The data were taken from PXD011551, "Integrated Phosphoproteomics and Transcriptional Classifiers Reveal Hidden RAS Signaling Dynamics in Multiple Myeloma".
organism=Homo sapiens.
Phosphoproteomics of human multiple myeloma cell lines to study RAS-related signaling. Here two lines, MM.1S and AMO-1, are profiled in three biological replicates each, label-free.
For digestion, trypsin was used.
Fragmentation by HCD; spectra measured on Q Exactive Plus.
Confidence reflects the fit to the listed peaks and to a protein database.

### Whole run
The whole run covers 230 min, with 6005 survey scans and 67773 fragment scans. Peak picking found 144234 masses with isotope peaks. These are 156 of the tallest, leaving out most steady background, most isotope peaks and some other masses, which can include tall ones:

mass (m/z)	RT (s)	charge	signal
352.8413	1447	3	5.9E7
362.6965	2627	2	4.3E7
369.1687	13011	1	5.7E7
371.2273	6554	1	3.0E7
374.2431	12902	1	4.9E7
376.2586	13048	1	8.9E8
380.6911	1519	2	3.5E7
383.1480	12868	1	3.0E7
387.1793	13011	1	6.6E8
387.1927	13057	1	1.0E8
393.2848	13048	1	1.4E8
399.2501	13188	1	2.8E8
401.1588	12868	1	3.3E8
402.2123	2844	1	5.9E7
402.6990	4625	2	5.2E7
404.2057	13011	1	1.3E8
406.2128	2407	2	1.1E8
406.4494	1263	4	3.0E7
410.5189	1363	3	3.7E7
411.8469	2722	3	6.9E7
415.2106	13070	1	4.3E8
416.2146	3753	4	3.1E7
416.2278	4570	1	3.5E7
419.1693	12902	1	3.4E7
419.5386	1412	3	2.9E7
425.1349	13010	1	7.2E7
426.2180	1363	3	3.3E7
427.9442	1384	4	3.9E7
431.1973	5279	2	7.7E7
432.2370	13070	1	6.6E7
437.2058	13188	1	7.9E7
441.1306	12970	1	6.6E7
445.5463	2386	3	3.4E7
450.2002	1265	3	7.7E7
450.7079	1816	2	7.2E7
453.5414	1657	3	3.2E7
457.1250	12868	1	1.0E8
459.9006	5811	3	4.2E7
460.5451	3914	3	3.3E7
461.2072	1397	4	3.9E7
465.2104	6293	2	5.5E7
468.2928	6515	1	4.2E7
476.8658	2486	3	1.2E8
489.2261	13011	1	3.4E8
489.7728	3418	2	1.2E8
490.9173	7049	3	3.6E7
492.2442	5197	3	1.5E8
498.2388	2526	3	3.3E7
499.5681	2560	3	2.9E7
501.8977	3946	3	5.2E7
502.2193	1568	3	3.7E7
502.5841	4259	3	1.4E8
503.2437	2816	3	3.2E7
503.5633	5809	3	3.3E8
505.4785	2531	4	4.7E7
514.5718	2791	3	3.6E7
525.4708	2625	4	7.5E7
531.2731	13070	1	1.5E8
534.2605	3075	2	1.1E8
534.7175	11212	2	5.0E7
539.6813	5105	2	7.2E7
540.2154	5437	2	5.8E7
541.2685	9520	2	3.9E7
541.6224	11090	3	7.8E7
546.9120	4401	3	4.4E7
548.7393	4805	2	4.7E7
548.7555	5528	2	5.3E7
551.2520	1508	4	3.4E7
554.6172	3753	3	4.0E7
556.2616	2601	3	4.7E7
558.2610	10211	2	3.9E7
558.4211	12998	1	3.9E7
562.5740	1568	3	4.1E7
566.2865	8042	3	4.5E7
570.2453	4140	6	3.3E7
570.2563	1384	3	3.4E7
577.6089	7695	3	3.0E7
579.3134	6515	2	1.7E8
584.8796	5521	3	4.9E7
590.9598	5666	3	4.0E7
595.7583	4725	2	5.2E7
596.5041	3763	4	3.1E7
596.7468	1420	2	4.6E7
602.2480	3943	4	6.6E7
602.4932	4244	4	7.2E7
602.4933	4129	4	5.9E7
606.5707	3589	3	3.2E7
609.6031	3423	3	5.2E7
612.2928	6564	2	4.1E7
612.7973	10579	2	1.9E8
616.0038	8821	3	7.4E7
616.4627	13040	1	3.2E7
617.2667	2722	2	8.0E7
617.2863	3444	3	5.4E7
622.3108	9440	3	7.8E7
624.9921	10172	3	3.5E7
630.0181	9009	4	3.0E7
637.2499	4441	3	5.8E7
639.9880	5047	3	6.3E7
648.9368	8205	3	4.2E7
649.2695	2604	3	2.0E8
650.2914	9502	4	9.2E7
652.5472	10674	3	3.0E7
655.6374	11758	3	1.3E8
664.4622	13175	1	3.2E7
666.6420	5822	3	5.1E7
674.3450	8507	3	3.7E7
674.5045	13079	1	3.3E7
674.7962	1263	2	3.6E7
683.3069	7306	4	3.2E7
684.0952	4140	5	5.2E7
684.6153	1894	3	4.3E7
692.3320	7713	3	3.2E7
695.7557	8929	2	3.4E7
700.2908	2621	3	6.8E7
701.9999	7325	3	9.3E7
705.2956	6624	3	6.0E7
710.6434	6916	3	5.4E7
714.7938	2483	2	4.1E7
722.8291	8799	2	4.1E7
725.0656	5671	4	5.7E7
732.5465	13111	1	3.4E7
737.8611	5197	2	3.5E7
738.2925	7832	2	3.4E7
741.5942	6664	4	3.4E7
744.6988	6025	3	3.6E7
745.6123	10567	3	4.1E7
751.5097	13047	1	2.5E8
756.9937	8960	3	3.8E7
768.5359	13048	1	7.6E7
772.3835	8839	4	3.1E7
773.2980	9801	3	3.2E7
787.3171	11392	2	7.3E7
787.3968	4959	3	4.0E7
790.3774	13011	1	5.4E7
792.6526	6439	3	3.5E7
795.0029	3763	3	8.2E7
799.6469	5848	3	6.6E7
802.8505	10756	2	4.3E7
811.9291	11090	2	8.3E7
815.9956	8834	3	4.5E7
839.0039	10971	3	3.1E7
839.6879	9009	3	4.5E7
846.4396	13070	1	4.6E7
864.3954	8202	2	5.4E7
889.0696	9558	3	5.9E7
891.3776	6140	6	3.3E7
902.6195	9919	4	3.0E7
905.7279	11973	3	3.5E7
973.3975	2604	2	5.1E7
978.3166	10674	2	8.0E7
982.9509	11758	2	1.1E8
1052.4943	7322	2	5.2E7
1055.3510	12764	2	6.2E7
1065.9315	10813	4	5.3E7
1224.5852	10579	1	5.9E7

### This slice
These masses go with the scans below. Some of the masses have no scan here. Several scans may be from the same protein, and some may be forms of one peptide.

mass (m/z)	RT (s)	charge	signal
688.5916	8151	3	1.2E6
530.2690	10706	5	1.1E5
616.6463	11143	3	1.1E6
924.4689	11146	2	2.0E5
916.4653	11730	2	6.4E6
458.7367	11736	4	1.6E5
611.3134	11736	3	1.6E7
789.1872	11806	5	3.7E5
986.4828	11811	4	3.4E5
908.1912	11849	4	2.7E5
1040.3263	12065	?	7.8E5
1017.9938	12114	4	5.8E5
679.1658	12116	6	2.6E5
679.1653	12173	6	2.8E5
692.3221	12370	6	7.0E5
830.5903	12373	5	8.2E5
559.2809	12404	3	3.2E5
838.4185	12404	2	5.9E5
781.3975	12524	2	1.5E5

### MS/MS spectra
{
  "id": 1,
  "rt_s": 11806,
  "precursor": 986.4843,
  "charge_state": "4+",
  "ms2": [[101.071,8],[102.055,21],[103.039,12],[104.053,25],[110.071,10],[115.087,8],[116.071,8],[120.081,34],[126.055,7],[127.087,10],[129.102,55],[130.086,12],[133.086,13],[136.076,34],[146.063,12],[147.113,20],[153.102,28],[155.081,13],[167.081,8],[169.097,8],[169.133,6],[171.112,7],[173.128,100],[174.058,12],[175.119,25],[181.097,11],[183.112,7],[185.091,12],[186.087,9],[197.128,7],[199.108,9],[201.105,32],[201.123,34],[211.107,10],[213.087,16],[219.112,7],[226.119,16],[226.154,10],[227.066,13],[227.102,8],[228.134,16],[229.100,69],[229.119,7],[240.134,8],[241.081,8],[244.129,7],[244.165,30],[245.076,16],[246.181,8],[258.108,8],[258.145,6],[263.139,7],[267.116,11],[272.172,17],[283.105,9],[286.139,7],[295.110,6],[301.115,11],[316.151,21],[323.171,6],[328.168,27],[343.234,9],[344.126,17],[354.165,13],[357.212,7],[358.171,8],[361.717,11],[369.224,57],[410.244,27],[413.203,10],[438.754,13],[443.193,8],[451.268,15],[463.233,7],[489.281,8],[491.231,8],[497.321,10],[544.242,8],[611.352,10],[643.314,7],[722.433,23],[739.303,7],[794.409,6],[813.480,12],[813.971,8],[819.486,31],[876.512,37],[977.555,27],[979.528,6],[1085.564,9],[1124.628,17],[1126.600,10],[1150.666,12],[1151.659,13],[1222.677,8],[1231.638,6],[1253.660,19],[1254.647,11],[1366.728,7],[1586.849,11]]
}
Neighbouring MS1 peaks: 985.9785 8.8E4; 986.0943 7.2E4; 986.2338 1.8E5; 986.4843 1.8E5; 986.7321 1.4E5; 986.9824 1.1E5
Likeliest peptide: SLDPMVYMNDKSPLT(ph)PEKEVGYLEFTGPPQKPPR picked at isotope +2 65% or SLDPMVYMNDKS(ph)PLTPEKEVGYLEFTGPPQKPPR picked at isotope +2 30%
Localization is not certain.
From: Protein-tyrosine kinase 2-beta (PTK2B, Q14289)
Peaks accounted for, assuming the first: 175.119 -> y1 +R; 272.172 -> y2 +P; 369.224 -> y3 +P; 497.321 -> y4 +K; 722.433 -> y6 +PQ; 361.717 -> y6^2; 819.486 -> y7 +P; 410.244 -> y7^2; 876.512 -> y8 +G; 438.754 -> y8^2; 977.555 -> y9 +T; 489.281 -> y9^2; 1124.628 -> y10 +F; 1253.660 -> y11 +E; 1366.728 -> y12 +L; 1586.849 -> y14 +GY; 201.123 -> b2 +SL; 316.151 -> b3 +D; 413.203 -> b4 +P; 544.242 -> b5 +M; 643.314 -> b6 +V; 1126.600 -> y20-H3PO4^2; 1231.638 -> y22-H3PO4^2; 183.112 -> b2-H2O; 173.128 -> a2; 127.087 -> GP-CO internal; 155.081 -> GP internal; 167.081 -> SP-H2O internal; 185.091 -> SP internal; 199.108 -> PE-CO internal; 201.105 -> PM-CO internal; 213.087 -> DP internal; 226.119 -> PQ internal; 226.154 -> KP internal; 227.102 -> PE internal; 229.100 -> PM internal; 229.119 -> LD internal; 240.134 -> EK-H2O internal; 244.129 -> DK internal; 258.145 -> EK internal; 263.139 -> VY internal; 267.116 -> YM-CO internal; 286.139 -> EVG internal; 295.110 -> YM internal; 323.171 -> PPQ internal; 328.168 -> PMV internal; 344.126 -> DPM internal; 357.212 -> KEV internal; 358.171 -> NDK internal; 443.193 -> DPMV internal; 451.268 -> PPQK internal; 491.231 -> PMVY internal; 101.071 -> imm. Q; 102.055 -> imm. E; 104.053 -> imm. M; 120.081 -> imm. F; 136.076 -> imm. Y

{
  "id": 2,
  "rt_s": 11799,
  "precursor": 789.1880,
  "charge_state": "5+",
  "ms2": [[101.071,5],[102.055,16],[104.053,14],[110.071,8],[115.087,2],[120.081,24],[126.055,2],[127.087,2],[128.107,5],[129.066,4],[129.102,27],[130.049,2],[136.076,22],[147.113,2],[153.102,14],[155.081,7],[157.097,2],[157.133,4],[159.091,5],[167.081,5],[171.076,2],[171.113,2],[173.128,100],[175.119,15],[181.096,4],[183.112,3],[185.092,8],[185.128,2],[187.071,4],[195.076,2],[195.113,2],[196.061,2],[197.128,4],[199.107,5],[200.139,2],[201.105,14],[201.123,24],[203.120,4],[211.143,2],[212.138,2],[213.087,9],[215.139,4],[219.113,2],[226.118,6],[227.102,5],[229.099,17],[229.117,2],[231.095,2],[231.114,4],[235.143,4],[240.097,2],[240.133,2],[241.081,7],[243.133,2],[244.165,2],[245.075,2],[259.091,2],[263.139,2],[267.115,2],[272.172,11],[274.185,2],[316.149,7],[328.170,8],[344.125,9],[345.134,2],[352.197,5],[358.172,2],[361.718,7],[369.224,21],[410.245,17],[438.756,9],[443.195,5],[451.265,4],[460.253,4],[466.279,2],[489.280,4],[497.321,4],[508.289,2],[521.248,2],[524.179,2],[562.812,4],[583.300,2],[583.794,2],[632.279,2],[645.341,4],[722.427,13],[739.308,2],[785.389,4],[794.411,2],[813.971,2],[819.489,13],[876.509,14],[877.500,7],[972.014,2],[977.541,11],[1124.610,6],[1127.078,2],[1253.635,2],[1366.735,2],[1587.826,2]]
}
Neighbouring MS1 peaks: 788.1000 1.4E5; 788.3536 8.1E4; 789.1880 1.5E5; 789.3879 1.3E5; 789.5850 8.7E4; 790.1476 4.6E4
Likeliest peptide: SLDPMVYMNDKS(ph)PLTPEKEVGYLEFTGPPQKPPR picked at isotope +1 50% or SLDPMVYMNDKSPLT(ph)PEKEVGYLEFTGPPQKPPR picked at isotope +1 35% or none of these 15%
Localization is not certain.
From: Protein-tyrosine kinase 2-beta (PTK2B, Q14289)
Peaks accounted for, assuming the first: 175.119 -> y1 +R; 272.172 -> y2 +P; 369.224 -> y3 +P; 497.321 -> y4 +K; 722.427 -> y6 +PQ; 361.718 -> y6^2; 819.489 -> y7 +P; 410.245 -> y7^2; 876.509 -> y8 +G; 438.756 -> y8^2; 977.541 -> y9 +T; 489.280 -> y9^2; 1124.610 -> y10 +F; 562.812 -> y10^2; 1366.735 -> y12 +LE; 972.014 -> y17^2; 201.123 -> b2 +SL; 316.149 -> b3 +D; 352.197 -> y3-NH3; 1127.078 -> y20-NH3^2; 183.112 -> b2-H2O; 173.128 -> a2; 785.389 -> precursor-H2O^5; 127.087 -> GP-CO internal; 129.102 -> VG-CO internal; 155.081 -> GP internal; 157.097 -> VG internal; 171.113 -> TP-CO internal; 181.096 -> TP-H2O internal; 185.092 -> DP-CO internal; 195.113 -> PP internal; 197.128 -> LT-H2O internal; 199.107 -> TP internal; 201.105 -> PM-CO internal; 203.120 -> MV-CO internal; 211.143 -> PL internal; 213.087 -> DP internal; 215.139 -> LT internal; 226.118 -> PQ internal; 227.102 -> PE internal; 229.099 -> PM internal; 229.117 -> LD internal; 231.114 -> MV internal; 235.143 -> VY-CO internal; 243.133 -> LE internal; 263.139 -> VY internal; 328.170 -> PMV internal; 344.125 -> DPM internal; 358.172 -> NDK internal; 443.195 -> DPMV internal; 451.265 -> PPQK internal; 524.179 -> YMND internal; 101.071 -> imm. Q; 102.055 -> imm. E; 104.053 -> imm. M; 120.081 -> imm. F; 136.076 -> imm. Y

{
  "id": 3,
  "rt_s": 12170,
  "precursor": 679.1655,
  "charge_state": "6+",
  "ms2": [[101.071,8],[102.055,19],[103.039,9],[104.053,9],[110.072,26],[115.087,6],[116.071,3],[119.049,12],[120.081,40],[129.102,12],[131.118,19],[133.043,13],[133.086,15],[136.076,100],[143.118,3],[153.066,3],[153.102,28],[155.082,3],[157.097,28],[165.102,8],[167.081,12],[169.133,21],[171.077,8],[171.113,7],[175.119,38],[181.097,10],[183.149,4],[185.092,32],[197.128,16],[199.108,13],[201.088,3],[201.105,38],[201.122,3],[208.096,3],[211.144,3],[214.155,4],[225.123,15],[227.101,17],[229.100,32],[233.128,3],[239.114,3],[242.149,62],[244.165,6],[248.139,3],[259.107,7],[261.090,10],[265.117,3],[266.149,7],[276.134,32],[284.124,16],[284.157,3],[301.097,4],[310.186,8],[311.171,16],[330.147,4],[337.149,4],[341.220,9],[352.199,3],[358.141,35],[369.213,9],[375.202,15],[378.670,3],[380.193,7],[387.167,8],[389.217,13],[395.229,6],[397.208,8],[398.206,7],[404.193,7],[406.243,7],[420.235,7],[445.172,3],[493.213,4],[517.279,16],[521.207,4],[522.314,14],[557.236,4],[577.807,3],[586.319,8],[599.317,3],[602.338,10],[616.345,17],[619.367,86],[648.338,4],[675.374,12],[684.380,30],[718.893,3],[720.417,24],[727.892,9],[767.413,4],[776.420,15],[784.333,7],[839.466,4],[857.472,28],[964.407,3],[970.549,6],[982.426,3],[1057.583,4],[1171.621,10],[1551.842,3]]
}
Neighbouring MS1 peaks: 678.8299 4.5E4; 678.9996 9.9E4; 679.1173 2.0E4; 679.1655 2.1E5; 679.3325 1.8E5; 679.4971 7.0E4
Likeliest peptide: LQFQVPEGLC(cam)ASS(ph)PTLTSPMEYPSPVNSLHTPPLHR picked at isotope +2 30% or LQFQVPEGLC(cam)ASSPTLTS(ph)PMEYPSPVNSLHTPPLHR picked at isotope +2 25% or LQFQVPEGLC(cam)ASSPTLTSPMEY(ph)PSPVNSLHTPPLHR picked at isotope +2 15% or LQFQVPEGLC(cam)AS(ph)SPTLTSPMEYPSPVNSLHTPPLHR picked at isotope +2 10% or none of these 20%
Localization is not certain.
From: Protein-tyrosine kinase 2-beta (PTK2B, Q14289), if the peptide is right
Peaks accounted for, assuming the first: 175.119 -> y1 +R; 522.314 -> y4 +PLH; 619.367 -> y5 +P; 310.186 -> y5^2; 720.417 -> y6 +T; 857.472 -> y7 +H; 970.549 -> y8 +L; 1057.583 -> y9 +S; 1171.621 -> y10 +N; 586.319 -> y10^2; 684.380 -> y12^2 +PV; 727.892 -> y13^2 +S; 1551.842 -> y14 +P; 776.420 -> y14^2; 242.149 -> b2 +LQ; 389.217 -> b3 +F; 517.279 -> b4 +Q; 616.345 -> b5 +V; 602.338 -> y5-NH3; 352.199 -> y6-NH3^2; 839.466 -> y7-H2O; 420.235 -> y7-H2O^2; 577.807 -> y10-NH3^2; 675.374 -> y12-H2O^2; 718.893 -> y13-H2O^2; 767.413 -> y14-H2O^2; 225.123 -> b2-NH3; 599.317 -> b5-NH3; 214.155 -> a2; 143.118 -> GL-CO internal; 157.097 -> SP-CO internal; 167.081 -> SP-H2O internal; 169.133 -> VP-CO internal; 171.113 -> GL internal; 181.097 -> PT-H2O internal; 183.149 -> PL-CO internal; 185.092 -> SP internal; 197.128 -> VP internal; 199.108 -> PT internal; 201.105 -> PM-CO internal; 201.122 -> SL internal; 211.144 -> PL internal; 227.101 -> PE internal; 229.100 -> PM internal; 239.114 -> HT internal; 248.139 -> QF-CO internal; 261.090 -> ME internal; 276.134 -> QF internal; 284.124 -> PEG internal; 311.171 -> PVN internal; 358.141 -> PME internal; 375.202 -> FQV internal; 397.208 -> PEGL internal; 398.206 -> SPVN internal; 404.193 -> QFQ internal; 445.172 -> SPME internal; 521.207 -> PMEY internal; 557.236 -> PEGLC(cam) internal; 101.071 -> imm. Q; 102.055 -> imm. E; 104.053 -> imm. M; 110.072 -> imm. H; 120.081 -> imm. F; 133.043 -> imm. C(cam); 136.076 -> imm. Y

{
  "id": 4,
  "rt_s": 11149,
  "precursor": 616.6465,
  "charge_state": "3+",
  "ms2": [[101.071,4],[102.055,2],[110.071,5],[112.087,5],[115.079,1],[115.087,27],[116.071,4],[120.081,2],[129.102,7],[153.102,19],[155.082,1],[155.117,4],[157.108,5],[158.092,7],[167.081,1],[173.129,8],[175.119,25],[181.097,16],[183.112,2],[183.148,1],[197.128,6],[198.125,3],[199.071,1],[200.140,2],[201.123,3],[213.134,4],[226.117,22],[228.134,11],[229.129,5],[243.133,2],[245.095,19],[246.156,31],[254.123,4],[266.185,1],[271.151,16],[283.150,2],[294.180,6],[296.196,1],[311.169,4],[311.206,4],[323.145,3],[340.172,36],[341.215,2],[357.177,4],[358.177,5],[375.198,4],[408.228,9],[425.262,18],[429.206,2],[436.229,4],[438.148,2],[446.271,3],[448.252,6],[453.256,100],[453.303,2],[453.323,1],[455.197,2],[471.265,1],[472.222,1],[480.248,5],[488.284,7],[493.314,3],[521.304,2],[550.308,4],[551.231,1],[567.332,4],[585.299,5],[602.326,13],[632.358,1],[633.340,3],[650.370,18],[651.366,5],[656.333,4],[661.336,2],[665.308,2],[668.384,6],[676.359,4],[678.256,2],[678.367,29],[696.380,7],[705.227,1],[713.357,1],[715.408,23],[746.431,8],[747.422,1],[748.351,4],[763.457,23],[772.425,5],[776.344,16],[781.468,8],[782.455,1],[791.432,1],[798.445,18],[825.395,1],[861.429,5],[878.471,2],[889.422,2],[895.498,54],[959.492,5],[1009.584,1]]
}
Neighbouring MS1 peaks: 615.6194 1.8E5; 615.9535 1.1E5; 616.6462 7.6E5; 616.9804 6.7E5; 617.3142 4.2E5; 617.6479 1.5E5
Likeliest peptide: RNS(ph)LPQIPM(ox)LNLEAR 99%
From: Protein-tyrosine kinase 2-beta (PTK2B, Q14289)
Peaks accounted for: 175.119 -> y1 +R; 246.156 -> y2 +A; 375.198 -> y3 +E; 488.284 -> y4 +L; 602.326 -> y5 +N; 715.408 -> y6 +L; 959.492 -> y8 +PM(ox); 480.248 -> y8^2; 271.151 -> b2 +RN; 438.148 -> b3 +S(ph); 551.231 -> b4 +L; 776.344 -> b6 +PQ; 889.422 -> b7 +I; 157.108 -> y1-H2O; 158.092 -> y1-NH3; 229.129 -> y2-NH3; 585.299 -> y5-NH3; 798.445 -> y7-CH4SO; 895.498 -> y8-CH4SO; 448.252 -> y8-CH4SO^2; 254.123 -> b2-NH3; 340.172 -> b3-H3PO4; 453.256 -> b4-H3PO4; 550.308 -> b5-H3PO4; 678.367 -> b6-H3PO4; 748.351 -> a6; 861.429 -> a7; 198.125 -> PQ-CO internal; 200.140 -> LN-CO internal; 226.117 -> PQ internal; 228.134 -> LN internal; 243.133 -> LE internal; 245.095 -> PM(ox) internal; 341.215 -> LNL internal; 357.177 -> NLE internal; 358.177 -> IPM(ox) internal; 471.265 -> IPM(ox)L internal; 472.222 -> PM(ox)LN internal; 101.071 -> imm. Q; 102.055 -> imm. E; 112.087 -> imm. R-NH3

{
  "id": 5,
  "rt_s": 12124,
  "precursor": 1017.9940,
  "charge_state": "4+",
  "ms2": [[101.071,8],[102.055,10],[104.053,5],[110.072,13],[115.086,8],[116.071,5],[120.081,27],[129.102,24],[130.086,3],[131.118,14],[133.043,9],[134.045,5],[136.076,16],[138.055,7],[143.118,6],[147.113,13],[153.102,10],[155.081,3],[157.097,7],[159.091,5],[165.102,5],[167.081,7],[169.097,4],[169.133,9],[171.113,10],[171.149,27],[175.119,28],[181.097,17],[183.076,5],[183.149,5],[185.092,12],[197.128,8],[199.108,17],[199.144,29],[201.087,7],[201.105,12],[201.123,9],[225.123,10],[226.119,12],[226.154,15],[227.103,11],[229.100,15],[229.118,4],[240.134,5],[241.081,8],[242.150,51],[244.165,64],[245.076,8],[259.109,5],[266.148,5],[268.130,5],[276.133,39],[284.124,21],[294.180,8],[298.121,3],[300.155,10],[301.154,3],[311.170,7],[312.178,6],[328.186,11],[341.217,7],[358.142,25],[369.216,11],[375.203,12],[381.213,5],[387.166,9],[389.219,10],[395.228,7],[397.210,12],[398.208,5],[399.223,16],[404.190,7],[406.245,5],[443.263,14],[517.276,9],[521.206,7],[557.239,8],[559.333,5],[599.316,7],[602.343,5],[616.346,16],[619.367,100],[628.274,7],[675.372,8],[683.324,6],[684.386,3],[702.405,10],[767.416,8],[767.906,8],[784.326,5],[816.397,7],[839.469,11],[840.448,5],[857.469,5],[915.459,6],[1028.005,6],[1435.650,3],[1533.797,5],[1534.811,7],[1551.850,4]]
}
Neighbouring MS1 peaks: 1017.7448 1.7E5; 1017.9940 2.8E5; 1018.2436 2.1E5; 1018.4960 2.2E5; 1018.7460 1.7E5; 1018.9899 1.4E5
Likeliest peptide: LQFQVPEGLC(cam)ASSPTLTSPMEY(ph)PSPVNSLHTPPLHR picked at isotope +1 40% or LQFQVPEGLC(cam)ASSPTLTS(ph)PMEYPSPVNSLHTPPLHR picked at isotope +1 15% or LQFQVPEGLC(cam)ASS(ph)PTLTSPMEYPSPVNSLHTPPLHR picked at isotope +1 10% or LQFQVPEGLC(cam)ASSPTLTSPMEYPS(ph)PVNSLHTPPLHR picked at isotope +1 10% or none of these 25%
Localization is not certain.
From: Protein-tyrosine kinase 2-beta (PTK2B, Q14289), if the peptide is right
Peaks accounted for, assuming the first: 175.119 -> y1 +R; 312.178 -> y2 +H; 619.367 -> y5 +PPL; 857.469 -> y7 +HT; 684.386 -> y12^2; 1551.850 -> y14 +PS; 242.150 -> b2 +LQ; 389.219 -> b3 +F; 517.276 -> b4 +Q; 616.346 -> b5 +V; 602.343 -> y5-NH3; 702.405 -> y6-H2O; 839.469 -> y7-H2O; 840.448 -> y7-NH3; 675.372 -> y12-H2O^2; 1534.811 -> y14-NH3; 767.416 -> y14-H2O^2; 767.906 -> y14-NH3^2; 225.123 -> b2-NH3; 599.316 -> b5-NH3; 284.124 -> PEG internal; 300.155 -> EGL internal; 311.170 -> PVN internal; 358.142 -> PME internal; 375.203 -> FQV internal; 381.213 -> PSPV internal; 397.210 -> PEGL internal; 399.223 -> SPTL internal; 404.190 -> QFQ internal; 557.239 -> PEGLC(cam) internal; 628.274 -> PEGLC(cam)A internal; 101.071 -> imm. Q; 102.055 -> imm. E; 104.053 -> imm. M; 110.072 -> imm. H; 120.081 -> imm. F; 133.043 -> imm. C(cam); 136.076 -> imm. Y

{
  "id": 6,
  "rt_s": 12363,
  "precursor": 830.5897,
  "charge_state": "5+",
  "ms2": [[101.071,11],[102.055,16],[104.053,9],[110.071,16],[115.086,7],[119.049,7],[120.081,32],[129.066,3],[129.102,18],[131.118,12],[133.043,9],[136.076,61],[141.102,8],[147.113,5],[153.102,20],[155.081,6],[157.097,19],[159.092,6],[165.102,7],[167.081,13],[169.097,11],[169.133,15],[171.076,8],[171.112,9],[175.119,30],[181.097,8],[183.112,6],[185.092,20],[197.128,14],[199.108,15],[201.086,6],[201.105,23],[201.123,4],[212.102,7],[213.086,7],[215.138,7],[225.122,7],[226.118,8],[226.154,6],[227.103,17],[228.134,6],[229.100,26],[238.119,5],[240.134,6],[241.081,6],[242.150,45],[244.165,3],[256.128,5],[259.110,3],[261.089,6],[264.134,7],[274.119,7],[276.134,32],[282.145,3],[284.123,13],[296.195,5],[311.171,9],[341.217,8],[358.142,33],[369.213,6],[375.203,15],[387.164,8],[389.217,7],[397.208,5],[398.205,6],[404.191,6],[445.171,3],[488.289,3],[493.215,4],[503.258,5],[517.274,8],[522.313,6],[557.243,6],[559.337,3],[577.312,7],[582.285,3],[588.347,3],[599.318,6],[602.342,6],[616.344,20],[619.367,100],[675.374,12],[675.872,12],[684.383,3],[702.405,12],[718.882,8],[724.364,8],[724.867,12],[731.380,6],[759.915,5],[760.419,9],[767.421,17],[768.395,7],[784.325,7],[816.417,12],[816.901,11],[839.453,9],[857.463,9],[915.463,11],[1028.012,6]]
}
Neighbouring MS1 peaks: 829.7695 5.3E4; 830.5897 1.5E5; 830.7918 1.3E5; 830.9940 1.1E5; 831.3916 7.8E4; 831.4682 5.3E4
Likeliest peptide: LQFQVPEGLC(cam)ASSPTLTS(ph)PMEYPSPVNSLHT(ph)PPLHR picked at isotope +1 30% or LQFQVPEGLC(cam)ASS(ph)PTLTSPMEYPSPVNSLHT(ph)PPLHR picked at isotope +1 25% or LQFQVPEGLC(cam)ASSPTLTS(ph)PMEYPSPVNS(ph)LHTPPLHR picked at isotope +1 5% or LQFQVPEGLC(cam)AS(ph)SPTLTSPMEYPSPVNSLHT(ph)PPLHR picked at isotope +1 5% or none of these 35%
Localization is not certain.
From: Protein-tyrosine kinase 2-beta (PTK2B, Q14289), if the peptide is right
Peaks accounted for, assuming the first: 175.119 -> y1 +R; 522.313 -> y4 +PLH; 619.367 -> y5 +P; 724.364 -> y12^2; 242.150 -> b2 +LQ; 389.217 -> b3 +F; 517.274 -> b4 +Q; 616.344 -> b5 +V; 602.342 -> y5-NH3; 702.405 -> y6-H3PO4; 577.312 -> y10-H3PO4^2; 675.374 -> y12-H3PO4^2; 767.421 -> y14-H3PO4^2; 225.122 -> b2-NH3; 599.318 -> b5-NH3; 588.347 -> a5; 264.134 -> PSP-H2O internal; 282.145 -> PSP internal; 284.123 -> PEG internal; 311.171 -> PVN internal; 358.142 -> PME internal; 375.203 -> FQV internal; 397.208 -> PEGL internal; 398.205 -> SPVN internal; 404.191 -> QFQ internal; 503.258 -> QFQV internal; 582.285 -> PSPVNS internal; 101.071 -> imm. Q; 102.055 -> imm. E; 104.053 -> imm. M; 110.071 -> imm. H; 120.081 -> imm. F; 133.043 -> imm. C(cam); 136.076 -> imm. Y; 675.872 -> y12-H3PO4^2 M+1; 724.867 -> y12^2 M+1

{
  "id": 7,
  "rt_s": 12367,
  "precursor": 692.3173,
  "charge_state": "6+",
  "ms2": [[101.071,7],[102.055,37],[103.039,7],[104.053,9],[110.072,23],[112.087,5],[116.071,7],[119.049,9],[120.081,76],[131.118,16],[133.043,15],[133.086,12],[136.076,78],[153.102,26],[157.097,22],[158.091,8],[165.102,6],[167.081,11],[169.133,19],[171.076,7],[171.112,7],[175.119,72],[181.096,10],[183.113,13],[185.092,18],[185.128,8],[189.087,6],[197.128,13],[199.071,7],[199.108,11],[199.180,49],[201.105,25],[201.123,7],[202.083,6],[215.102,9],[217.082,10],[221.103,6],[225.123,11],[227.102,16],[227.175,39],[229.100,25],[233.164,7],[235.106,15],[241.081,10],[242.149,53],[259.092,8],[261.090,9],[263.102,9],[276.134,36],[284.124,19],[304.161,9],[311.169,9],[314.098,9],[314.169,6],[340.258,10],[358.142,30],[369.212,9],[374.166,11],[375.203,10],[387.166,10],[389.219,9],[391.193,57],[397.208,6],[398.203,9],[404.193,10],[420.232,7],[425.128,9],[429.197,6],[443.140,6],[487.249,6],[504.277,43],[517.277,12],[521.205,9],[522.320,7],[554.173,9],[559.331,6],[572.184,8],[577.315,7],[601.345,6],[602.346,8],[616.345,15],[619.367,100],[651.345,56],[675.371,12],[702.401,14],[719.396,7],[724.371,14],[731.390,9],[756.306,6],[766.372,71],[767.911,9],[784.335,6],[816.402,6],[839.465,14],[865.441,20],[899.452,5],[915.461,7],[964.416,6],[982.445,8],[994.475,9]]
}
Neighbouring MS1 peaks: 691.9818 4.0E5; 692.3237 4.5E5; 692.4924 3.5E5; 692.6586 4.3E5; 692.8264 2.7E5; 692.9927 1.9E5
Likeliest peptide: LQFQVPEGLC(cam)ASSPTLTS(ph)PMEYPSPVNSLHT(ph)PPLHR picked at isotope +1 35% or LQFQVPEGLC(cam)ASS(ph)PTLTSPMEYPSPVNSLHT(ph)PPLHR picked at isotope +1 30% or LQFQVPEGLC(cam)AS(ph)SPTLTSPMEYPSPVNSLHT(ph)PPLHR picked at isotope +1 10% or LQFQVPEGLC(cam)ASSPTLT(ph)SPMEYPSPVNSLHT(ph)PPLHR picked at isotope +1 5% or none of these 20%
Localization is not certain.
From: Protein-tyrosine kinase 2-beta (PTK2B, Q14289), if the peptide is right
Peaks accounted for, assuming the first: 175.119 -> y1 +R; 522.320 -> y4 +PLH; 619.367 -> y5 +P; 724.371 -> y12^2; 816.402 -> y14^2 +PS; 242.149 -> b2 +LQ; 389.219 -> b3 +F; 517.277 -> b4 +Q; 616.345 -> b5 +V; 899.452 -> b8 +PEG; 158.091 -> y1-NH3; 602.346 -> y5-NH3; 702.401 -> y6-H3PO4; 839.465 -> y7-H3PO4; 420.232 -> y7-H3PO4^2; 577.315 -> y10-H3PO4^2; 675.371 -> y12-H3PO4^2; 225.123 -> b2-NH3; 284.124 -> PEG internal; 311.169 -> PVN internal; 358.142 -> PME internal; 375.203 -> FQV internal; 397.208 -> PEGL internal; 398.203 -> SPVN internal; 404.193 -> QFQ internal; 521.205 -> PMEY internal; 101.071 -> imm. Q; 102.055 -> imm. E; 104.053 -> imm. M; 110.072 -> imm. H; 112.087 -> imm. R-NH3; 120.081 -> imm. F; 133.043 -> imm. C(cam); 136.076 -> imm. Y

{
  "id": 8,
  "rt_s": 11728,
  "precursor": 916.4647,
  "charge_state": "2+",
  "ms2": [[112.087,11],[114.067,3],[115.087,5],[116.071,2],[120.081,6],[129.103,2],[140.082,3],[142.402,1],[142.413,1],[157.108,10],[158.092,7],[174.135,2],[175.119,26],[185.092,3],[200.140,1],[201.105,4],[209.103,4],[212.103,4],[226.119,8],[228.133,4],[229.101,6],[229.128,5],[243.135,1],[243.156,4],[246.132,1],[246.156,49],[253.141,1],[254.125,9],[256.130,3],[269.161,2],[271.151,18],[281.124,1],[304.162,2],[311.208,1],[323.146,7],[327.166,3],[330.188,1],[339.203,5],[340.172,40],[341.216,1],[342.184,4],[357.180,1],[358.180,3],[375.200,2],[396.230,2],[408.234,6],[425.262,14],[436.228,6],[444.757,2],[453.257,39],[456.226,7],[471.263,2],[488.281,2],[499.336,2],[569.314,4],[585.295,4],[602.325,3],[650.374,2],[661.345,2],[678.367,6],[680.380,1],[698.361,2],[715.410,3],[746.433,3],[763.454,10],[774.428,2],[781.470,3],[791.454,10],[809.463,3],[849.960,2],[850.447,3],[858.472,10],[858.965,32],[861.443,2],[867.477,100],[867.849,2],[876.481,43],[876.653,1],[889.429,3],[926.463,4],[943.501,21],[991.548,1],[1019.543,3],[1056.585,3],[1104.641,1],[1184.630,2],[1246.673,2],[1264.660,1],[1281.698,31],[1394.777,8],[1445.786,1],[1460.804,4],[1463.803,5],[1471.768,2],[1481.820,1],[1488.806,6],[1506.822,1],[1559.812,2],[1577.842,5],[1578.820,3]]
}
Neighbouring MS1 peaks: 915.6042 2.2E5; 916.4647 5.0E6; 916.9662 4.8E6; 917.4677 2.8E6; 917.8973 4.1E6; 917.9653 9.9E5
Compared with scan 4, the neutral mass is about 16.00 Da lighter. Shared peaks include that scan's b2, b7, y1, y2, y3, y4, y5 and y6. Moved by the same mass: scan 4's y8 to 943.501.
Likeliest peptide: RNS(ph)LPQIPMLNLEAR 99%
From: Protein-tyrosine kinase 2-beta (PTK2B, Q14289)
Peaks accounted for: 175.119 -> y1 +R; 246.156 -> y2 +A; 375.200 -> y3 +E; 488.281 -> y4 +L; 602.325 -> y5 +N; 715.410 -> y6 +L; 943.501 -> y8 +PM; 1056.585 -> y9 +I; 1281.698 -> y11 +PQ; 1394.777 -> y12 +L; 271.151 -> b2 +RN; 889.429 -> b7; 157.108 -> y1-H2O; 158.092 -> y1-NH3; 229.128 -> y2-NH3; 585.295 -> y5-NH3; 1264.660 -> y11-NH3; 1463.803 -> y13-H3PO4; 1577.842 -> y14-H3PO4; 253.141 -> b2-H2O; 254.125 -> b2-NH3; 340.172 -> b3-H3PO4; 453.257 -> b4-H3PO4; 678.367 -> b6-H3PO4; 791.454 -> b7-H3PO4; 396.230 -> b7-H3PO4^2; 444.757 -> b8-H3PO4^2; 1019.543 -> b9-H3PO4; 1246.673 -> b11-H3PO4; 680.380 -> b12-H3PO4^2; 1488.806 -> b13-H3PO4; 243.156 -> a2; 867.477 -> precursor-H3PO4^2; 200.140 -> LN-CO internal; 201.105 -> PM-CO internal; 226.119 -> PQ internal; 228.133 -> LN internal; 229.101 -> PM internal; 243.135 -> LE internal; 339.203 -> LPQ internal; 341.216 -> LNL internal; 342.184 -> IPM internal; 456.226 -> PMLN internal; 569.314 -> PMLNL internal; 112.087 -> imm. R-NH3

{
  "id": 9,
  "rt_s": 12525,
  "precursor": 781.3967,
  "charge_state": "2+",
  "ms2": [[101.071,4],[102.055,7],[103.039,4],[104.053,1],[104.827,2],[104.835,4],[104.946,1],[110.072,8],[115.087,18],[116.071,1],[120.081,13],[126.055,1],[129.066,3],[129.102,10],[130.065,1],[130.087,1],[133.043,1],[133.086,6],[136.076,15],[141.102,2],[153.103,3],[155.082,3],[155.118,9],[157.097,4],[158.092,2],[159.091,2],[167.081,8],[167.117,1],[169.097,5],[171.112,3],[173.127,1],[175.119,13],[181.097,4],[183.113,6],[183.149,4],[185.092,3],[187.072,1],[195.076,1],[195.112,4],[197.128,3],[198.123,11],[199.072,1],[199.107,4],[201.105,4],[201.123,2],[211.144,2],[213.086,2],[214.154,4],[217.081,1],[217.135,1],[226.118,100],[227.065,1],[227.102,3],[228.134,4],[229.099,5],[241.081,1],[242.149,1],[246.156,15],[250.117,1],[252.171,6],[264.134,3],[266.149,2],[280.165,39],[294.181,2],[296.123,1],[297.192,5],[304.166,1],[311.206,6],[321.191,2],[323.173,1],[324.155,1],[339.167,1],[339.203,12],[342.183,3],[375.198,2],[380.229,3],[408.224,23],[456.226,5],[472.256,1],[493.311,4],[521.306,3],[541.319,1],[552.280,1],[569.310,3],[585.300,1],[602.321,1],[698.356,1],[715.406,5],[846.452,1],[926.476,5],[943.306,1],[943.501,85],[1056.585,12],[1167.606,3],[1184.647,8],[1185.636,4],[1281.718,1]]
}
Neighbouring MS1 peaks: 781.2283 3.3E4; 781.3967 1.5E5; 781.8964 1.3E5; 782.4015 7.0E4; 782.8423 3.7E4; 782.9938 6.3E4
Compared with scan 8, this peptide measures about 270.14 Da lighter. The peaks in common include that scan's y1, y2, y3, y5, y6, y8 and y9.
Likeliest peptide: S(ph)LPQIPMLNLEAR 99%
From: Protein-tyrosine kinase 2-beta (PTK2B, Q14289)
Peaks accounted for: 175.119 -> y1 +R; 246.156 -> y2 +A; 375.198 -> y3 +E; 602.321 -> y5 +NL; 715.406 -> y6 +L; 846.452 -> y7 +M; 943.501 -> y8 +P; 472.256 -> y8^2; 1056.585 -> y9 +I; 1184.647 -> y10 +Q; 158.092 -> y1-NH3; 585.300 -> y5-NH3; 926.476 -> y8-NH3; 1167.606 -> y10-NH3; 183.113 -> b2-H3PO4; 280.165 -> b3-H3PO4; 408.224 -> b4-H3PO4; 521.306 -> b5-H3PO4; 339.203 -> LPQ internal; 342.183 -> IPM internal; 456.226 -> PMLN internal; 569.310 -> PMLNL internal; 698.356 -> PMLNLE internal; 101.071 -> imm. Q; 102.055 -> imm. E; 104.053 -> imm. M

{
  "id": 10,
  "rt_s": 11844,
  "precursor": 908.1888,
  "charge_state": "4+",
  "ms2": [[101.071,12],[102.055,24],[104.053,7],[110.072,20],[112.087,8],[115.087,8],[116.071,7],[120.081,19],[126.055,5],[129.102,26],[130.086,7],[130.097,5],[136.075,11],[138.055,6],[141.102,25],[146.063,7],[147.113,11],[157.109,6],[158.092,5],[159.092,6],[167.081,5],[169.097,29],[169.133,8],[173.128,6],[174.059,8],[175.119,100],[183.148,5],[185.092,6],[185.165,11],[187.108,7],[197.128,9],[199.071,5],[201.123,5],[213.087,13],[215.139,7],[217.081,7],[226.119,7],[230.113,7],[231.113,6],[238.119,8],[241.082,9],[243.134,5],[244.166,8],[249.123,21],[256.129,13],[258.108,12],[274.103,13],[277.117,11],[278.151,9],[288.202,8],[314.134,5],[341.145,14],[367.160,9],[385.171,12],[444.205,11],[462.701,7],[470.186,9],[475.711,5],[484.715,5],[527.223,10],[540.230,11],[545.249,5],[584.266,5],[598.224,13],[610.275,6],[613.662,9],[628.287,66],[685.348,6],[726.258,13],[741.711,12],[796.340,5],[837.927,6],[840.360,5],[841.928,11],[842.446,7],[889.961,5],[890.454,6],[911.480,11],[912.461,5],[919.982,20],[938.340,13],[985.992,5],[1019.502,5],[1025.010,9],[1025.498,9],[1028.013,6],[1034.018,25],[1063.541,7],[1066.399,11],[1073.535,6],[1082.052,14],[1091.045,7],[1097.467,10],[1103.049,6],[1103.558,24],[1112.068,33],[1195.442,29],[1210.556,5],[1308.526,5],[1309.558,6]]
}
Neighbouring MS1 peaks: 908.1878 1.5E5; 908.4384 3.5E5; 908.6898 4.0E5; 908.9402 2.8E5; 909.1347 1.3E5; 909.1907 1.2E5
Likeliest peptide: (ac)-MNRTT(ph)PDQELVPASEPVWERPWSVEEIRR 85% or none of these 15%
From: WASH complex subunit 2C (WASHC2C, Q9Y4E1)
Peaks accounted for: 175.119 -> y1 +R; 919.982 -> y14^2; 613.662 -> y14^3; 1028.013 -> y16^2 +SE; 1063.541 -> y17^2 +A; 1112.068 -> y18^2 +P; 741.711 -> y18^3; 174.059 -> b1 +(ac)-M; 444.205 -> b3 +NR; 545.249 -> b4 +T; 726.258 -> b5 +T(ph); 938.340 -> b7 +PD; 1066.399 -> b8 +Q; 1195.442 -> b9 +E; 598.224 -> b9^2; 1308.526 -> b10 +L; 157.109 -> y1-H2O; 158.092 -> y1-NH3; 911.480 -> y14-NH3^2; 1019.502 -> y16-NH3^2; 1103.558 -> y18-NH3^2; 628.287 -> b5-H3PO4; 840.360 -> b7-H3PO4; 484.715 -> b8-H3PO4^2; 1097.467 -> b9-H3PO4; 1210.556 -> b10-H3PO4; 146.063 -> a1; 141.102 -> PA-CO internal; 169.097 -> PA internal; 169.133 -> VP-CO internal; 185.092 -> PD-CO internal; 187.108 -> SV internal; 197.128 -> VP internal; 199.071 -> SE-H2O internal; 213.087 -> PD internal; 215.139 -> EL-CO internal; 217.081 -> SE internal; 230.113 -> QE-CO internal; 238.119 -> PAS-H2O internal; 243.134 -> EL internal; 256.129 -> PAS internal; 258.108 -> QE internal; 314.134 -> SEP internal; 341.145 -> PDQ internal; 385.171 -> PASE internal; 470.186 -> PDQE internal; 101.071 -> imm. Q; 102.055 -> imm. E; 104.053 -> imm. M; 112.087 -> imm. R-NH3; 159.092 -> imm. W

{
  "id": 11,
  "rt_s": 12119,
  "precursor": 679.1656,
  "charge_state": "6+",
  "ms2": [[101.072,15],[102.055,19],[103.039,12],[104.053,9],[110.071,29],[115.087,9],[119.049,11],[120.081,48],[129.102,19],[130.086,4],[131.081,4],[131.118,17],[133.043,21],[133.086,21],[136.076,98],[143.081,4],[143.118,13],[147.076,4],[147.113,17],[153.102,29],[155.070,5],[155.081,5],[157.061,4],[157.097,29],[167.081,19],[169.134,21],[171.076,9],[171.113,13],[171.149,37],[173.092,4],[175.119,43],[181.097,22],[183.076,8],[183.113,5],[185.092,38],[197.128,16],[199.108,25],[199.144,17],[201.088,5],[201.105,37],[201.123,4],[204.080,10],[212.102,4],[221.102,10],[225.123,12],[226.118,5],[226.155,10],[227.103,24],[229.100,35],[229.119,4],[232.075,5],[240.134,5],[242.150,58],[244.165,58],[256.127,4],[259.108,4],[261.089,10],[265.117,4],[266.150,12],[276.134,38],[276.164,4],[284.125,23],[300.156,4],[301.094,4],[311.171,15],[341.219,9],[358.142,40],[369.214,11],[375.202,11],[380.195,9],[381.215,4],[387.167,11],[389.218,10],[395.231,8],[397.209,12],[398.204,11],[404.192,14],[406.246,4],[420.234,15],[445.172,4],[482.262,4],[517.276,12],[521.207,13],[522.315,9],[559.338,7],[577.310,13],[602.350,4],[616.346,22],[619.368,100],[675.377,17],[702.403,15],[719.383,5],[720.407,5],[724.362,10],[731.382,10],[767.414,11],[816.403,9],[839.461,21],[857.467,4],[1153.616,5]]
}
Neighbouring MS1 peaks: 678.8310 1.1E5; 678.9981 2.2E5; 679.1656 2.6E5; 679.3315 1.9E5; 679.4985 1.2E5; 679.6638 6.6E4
Likeliest peptide: LQFQVPEGLC(cam)ASSPTLTSPMEYPSPVNSLHT(ph)PPLHR picked at isotope +2 80% or LQFQVPEGLC(cam)ASSPTLTSPMEYPSPVNS(ph)LHTPPLHR picked at isotope +2 10%
Localization is not certain.
From: Protein-tyrosine kinase 2-beta (PTK2B, Q14289)
Peaks accounted for, assuming the first: 175.119 -> y1 +R; 522.315 -> y4 +PLH; 619.368 -> y5 +P; 724.362 -> y12^2; 816.403 -> y14^2 +PS; 242.150 -> b2 +LQ; 389.218 -> b3 +F; 517.276 -> b4 +Q; 616.346 -> b5 +V; 702.403 -> y6-H3PO4; 839.461 -> y7-H3PO4; 420.234 -> y7-H3PO4^2; 1153.616 -> y10-H3PO4; 577.310 -> y10-H3PO4^2; 675.377 -> y12-H3PO4^2; 767.414 -> y14-H3PO4^2; 225.123 -> b2-NH3; 284.125 -> PEG internal; 300.156 -> EGL internal; 311.171 -> PVN internal; 358.142 -> PME internal; 375.202 -> FQV internal; 381.215 -> PSPV internal; 397.209 -> PEGL internal; 398.204 -> SPVN internal; 404.192 -> QFQ internal; 445.172 -> SPME internal; 521.207 -> PMEY internal; 101.072 -> imm. Q; 102.055 -> imm. E; 104.053 -> imm. M; 110.071 -> imm. H; 120.081 -> imm. F; 133.043 -> imm. C(cam); 136.076 -> imm. Y

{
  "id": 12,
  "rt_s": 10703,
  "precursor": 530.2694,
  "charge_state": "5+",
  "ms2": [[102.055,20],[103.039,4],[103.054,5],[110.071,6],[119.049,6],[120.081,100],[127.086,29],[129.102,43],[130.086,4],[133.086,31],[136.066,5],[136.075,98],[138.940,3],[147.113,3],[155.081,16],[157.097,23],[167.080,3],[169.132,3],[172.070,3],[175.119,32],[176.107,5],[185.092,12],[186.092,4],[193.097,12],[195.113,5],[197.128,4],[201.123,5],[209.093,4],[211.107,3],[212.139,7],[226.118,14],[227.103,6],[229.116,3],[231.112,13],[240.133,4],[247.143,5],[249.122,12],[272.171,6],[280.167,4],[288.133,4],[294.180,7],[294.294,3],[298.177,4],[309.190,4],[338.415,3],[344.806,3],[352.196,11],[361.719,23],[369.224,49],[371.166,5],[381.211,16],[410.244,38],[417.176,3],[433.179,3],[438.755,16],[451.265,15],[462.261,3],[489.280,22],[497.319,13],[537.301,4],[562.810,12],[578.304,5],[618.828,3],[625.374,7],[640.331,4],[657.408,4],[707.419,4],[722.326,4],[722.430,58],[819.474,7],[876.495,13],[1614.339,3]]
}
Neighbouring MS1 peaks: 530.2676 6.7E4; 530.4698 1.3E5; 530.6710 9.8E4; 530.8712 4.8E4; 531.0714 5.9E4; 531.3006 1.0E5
Likeliest peptide: SPLT(ph)PEKEVGYLEFTGPPQKPPR 80% or SPLTPEKEVGY(ph)LEFTGPPQKPPR 15%
Localization is not certain.
From: Protein-tyrosine kinase 2-beta (PTK2B, Q14289)
Peaks accounted for, assuming the first: 175.119 -> y1 +R; 272.171 -> y2 +P; 369.224 -> y3 +P; 497.319 -> y4 +K; 625.374 -> y5 +Q; 722.430 -> y6 +P; 361.719 -> y6^2; 819.474 -> y7 +P; 410.244 -> y7^2; 876.495 -> y8 +G; 438.755 -> y8^2; 489.280 -> y9^2 +T; 562.810 -> y10^2 +F; 185.092 -> b2 +SP; 298.177 -> b3 +L; 352.196 -> y3-NH3; 618.828 -> y11-NH3^2; 167.080 -> b2-H2O; 280.167 -> b3-H2O; 381.211 -> b4-H3PO4; 157.097 -> a2; 127.086 -> GP-CO internal; 155.081 -> GP internal; 195.113 -> PP internal; 201.123 -> EV-CO internal; 209.093 -> PE-H2O internal; 211.107 -> EV-H2O internal; 226.118 -> PQ internal; 227.103 -> PE internal; 229.116 -> EV internal; 231.112 -> FT-H2O internal; 249.122 -> FT internal; 451.265 -> PPQK internal; 640.331 -> PEKEVG internal; 102.055 -> imm. E; 120.081 -> imm. F; 136.075 -> imm. Y

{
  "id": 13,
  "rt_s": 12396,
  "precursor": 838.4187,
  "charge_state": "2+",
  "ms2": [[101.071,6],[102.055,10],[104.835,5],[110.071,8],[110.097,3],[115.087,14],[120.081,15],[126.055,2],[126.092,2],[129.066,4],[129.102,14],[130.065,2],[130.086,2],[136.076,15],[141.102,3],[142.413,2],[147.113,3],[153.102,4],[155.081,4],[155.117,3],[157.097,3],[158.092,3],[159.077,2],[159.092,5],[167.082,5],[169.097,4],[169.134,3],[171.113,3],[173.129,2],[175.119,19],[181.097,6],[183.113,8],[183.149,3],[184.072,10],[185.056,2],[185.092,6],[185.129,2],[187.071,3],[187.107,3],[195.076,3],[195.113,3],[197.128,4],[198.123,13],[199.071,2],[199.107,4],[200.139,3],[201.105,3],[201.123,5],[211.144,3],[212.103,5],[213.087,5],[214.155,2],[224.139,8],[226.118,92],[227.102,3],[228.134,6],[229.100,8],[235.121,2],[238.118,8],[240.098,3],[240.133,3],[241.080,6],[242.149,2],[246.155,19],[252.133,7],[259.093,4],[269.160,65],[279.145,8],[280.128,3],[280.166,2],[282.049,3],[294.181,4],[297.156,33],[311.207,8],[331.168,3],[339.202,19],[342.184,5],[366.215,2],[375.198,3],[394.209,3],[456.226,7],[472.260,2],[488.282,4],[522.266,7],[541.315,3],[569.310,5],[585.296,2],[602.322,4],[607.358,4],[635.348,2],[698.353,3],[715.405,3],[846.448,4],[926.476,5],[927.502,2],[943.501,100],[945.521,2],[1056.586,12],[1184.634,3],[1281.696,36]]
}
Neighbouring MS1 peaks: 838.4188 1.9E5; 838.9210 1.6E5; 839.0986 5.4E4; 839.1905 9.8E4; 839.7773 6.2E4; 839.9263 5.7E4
Compared with scan 9, this peptide measures about 114.04 Da heavier. Shared peaks include that scan's y3, y5, y6, y7, y8, y8^2, y9 and y10.
Likeliest peptide: NS(ph)LPQIPMLNLEAR 99%
From: Protein-tyrosine kinase 2-beta (PTK2B, Q14289)
Peaks accounted for: 175.119 -> y1 +R; 246.155 -> y2 +A; 375.198 -> y3 +E; 488.282 -> y4 +L; 602.322 -> y5 +N; 715.405 -> y6 +L; 846.448 -> y7 +M; 943.501 -> y8 +P; 472.260 -> y8^2; 1056.586 -> y9 +I; 1184.634 -> y10 +Q; 1281.696 -> y11 +P; 282.049 -> b2 +NS(ph); 158.092 -> y1-NH3; 585.296 -> y5-NH3; 926.476 -> y8-NH3; 184.072 -> b2-H3PO4; 297.156 -> b3-H3PO4; 394.209 -> b4-H3PO4; 522.266 -> b5-H3PO4; 635.348 -> b6-H3PO4; 339.202 -> LPQ internal; 342.184 -> IPM internal; 456.226 -> PMLN internal; 569.310 -> PMLNL internal; 698.353 -> PMLNLE internal; 101.071 -> imm. Q; 102.055 -> imm. E

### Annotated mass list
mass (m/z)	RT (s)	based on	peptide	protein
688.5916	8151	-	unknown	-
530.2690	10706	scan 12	SPLT(ph)PEKEVGYLEFTGPPQKPPR (site uncertain)	PTK2B
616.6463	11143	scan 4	RNS(ph)LPQIPM(ox)LNLEAR	PTK2B
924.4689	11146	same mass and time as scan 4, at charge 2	RNS(ph)LPQIPM(ox)LNLEAR	PTK2B
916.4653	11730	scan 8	RNS(ph)LPQIPMLNLEAR	PTK2B
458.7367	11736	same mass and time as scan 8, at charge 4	RNS(ph)LPQIPMLNLEAR	PTK2B
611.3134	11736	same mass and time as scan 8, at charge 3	RNS(ph)LPQIPMLNLEAR	PTK2B
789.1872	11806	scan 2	SLDPMVYMNDKS(ph)PLTPEKEVGYLEFTGPPQKPPR picked at isotope +1 (site uncertain)	PTK2B
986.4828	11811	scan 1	SLDPMVYMNDKSPLT(ph)PEKEVGYLEFTGPPQKPPR picked at isotope +2 (site uncertain)	PTK2B
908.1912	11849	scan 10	(ac)-MNRTT(ph)PDQELVPASEPVWERPWSVEEIRR	WASHC2C
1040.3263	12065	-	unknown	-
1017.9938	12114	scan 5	LQFQVPEGLC(cam)ASSPTLTSPMEY(ph)PSPVNSLHTPPLHR picked at isotope +1 (only a guess)	PTK2B, if the peptide is right
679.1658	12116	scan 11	LQFQVPEGLC(cam)ASSPTLTSPMEYPSPVNSLHT(ph)PPLHR picked at isotope +2 (site uncertain)	PTK2B
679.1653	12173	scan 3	LQFQVPEGLC(cam)ASS(ph)PTLTSPMEYPSPVNSLHTPPLHR picked at isotope +2 (only a guess)	PTK2B, if the peptide is right
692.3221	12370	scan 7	LQFQVPEGLC(cam)ASSPTLTS(ph)PMEYPSPVNSLHT(ph)PPLHR picked at isotope +1 (only a guess)	PTK2B, if the peptide is right
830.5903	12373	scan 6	LQFQVPEGLC(cam)ASSPTLTS(ph)PMEYPSPVNSLHT(ph)PPLHR picked at isotope +1 (only a guess)	PTK2B, if the peptide is right
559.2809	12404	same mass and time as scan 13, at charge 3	NS(ph)LPQIPMLNLEAR	PTK2B
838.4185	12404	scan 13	NS(ph)LPQIPMLNLEAR	PTK2B
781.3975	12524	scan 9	S(ph)LPQIPMLNLEAR	PTK2B

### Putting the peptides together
- Scans 1, 2, 4, 8, 9, 11, 12 and 13: 6 peptides of Protein-tyrosine kinase 2-beta (PTK2B, Q14289). These scans cover residues 373-387, 735-770 and 828-861 of its 1009 residues. Scans 3, 5, 6 and 7 may belong here too.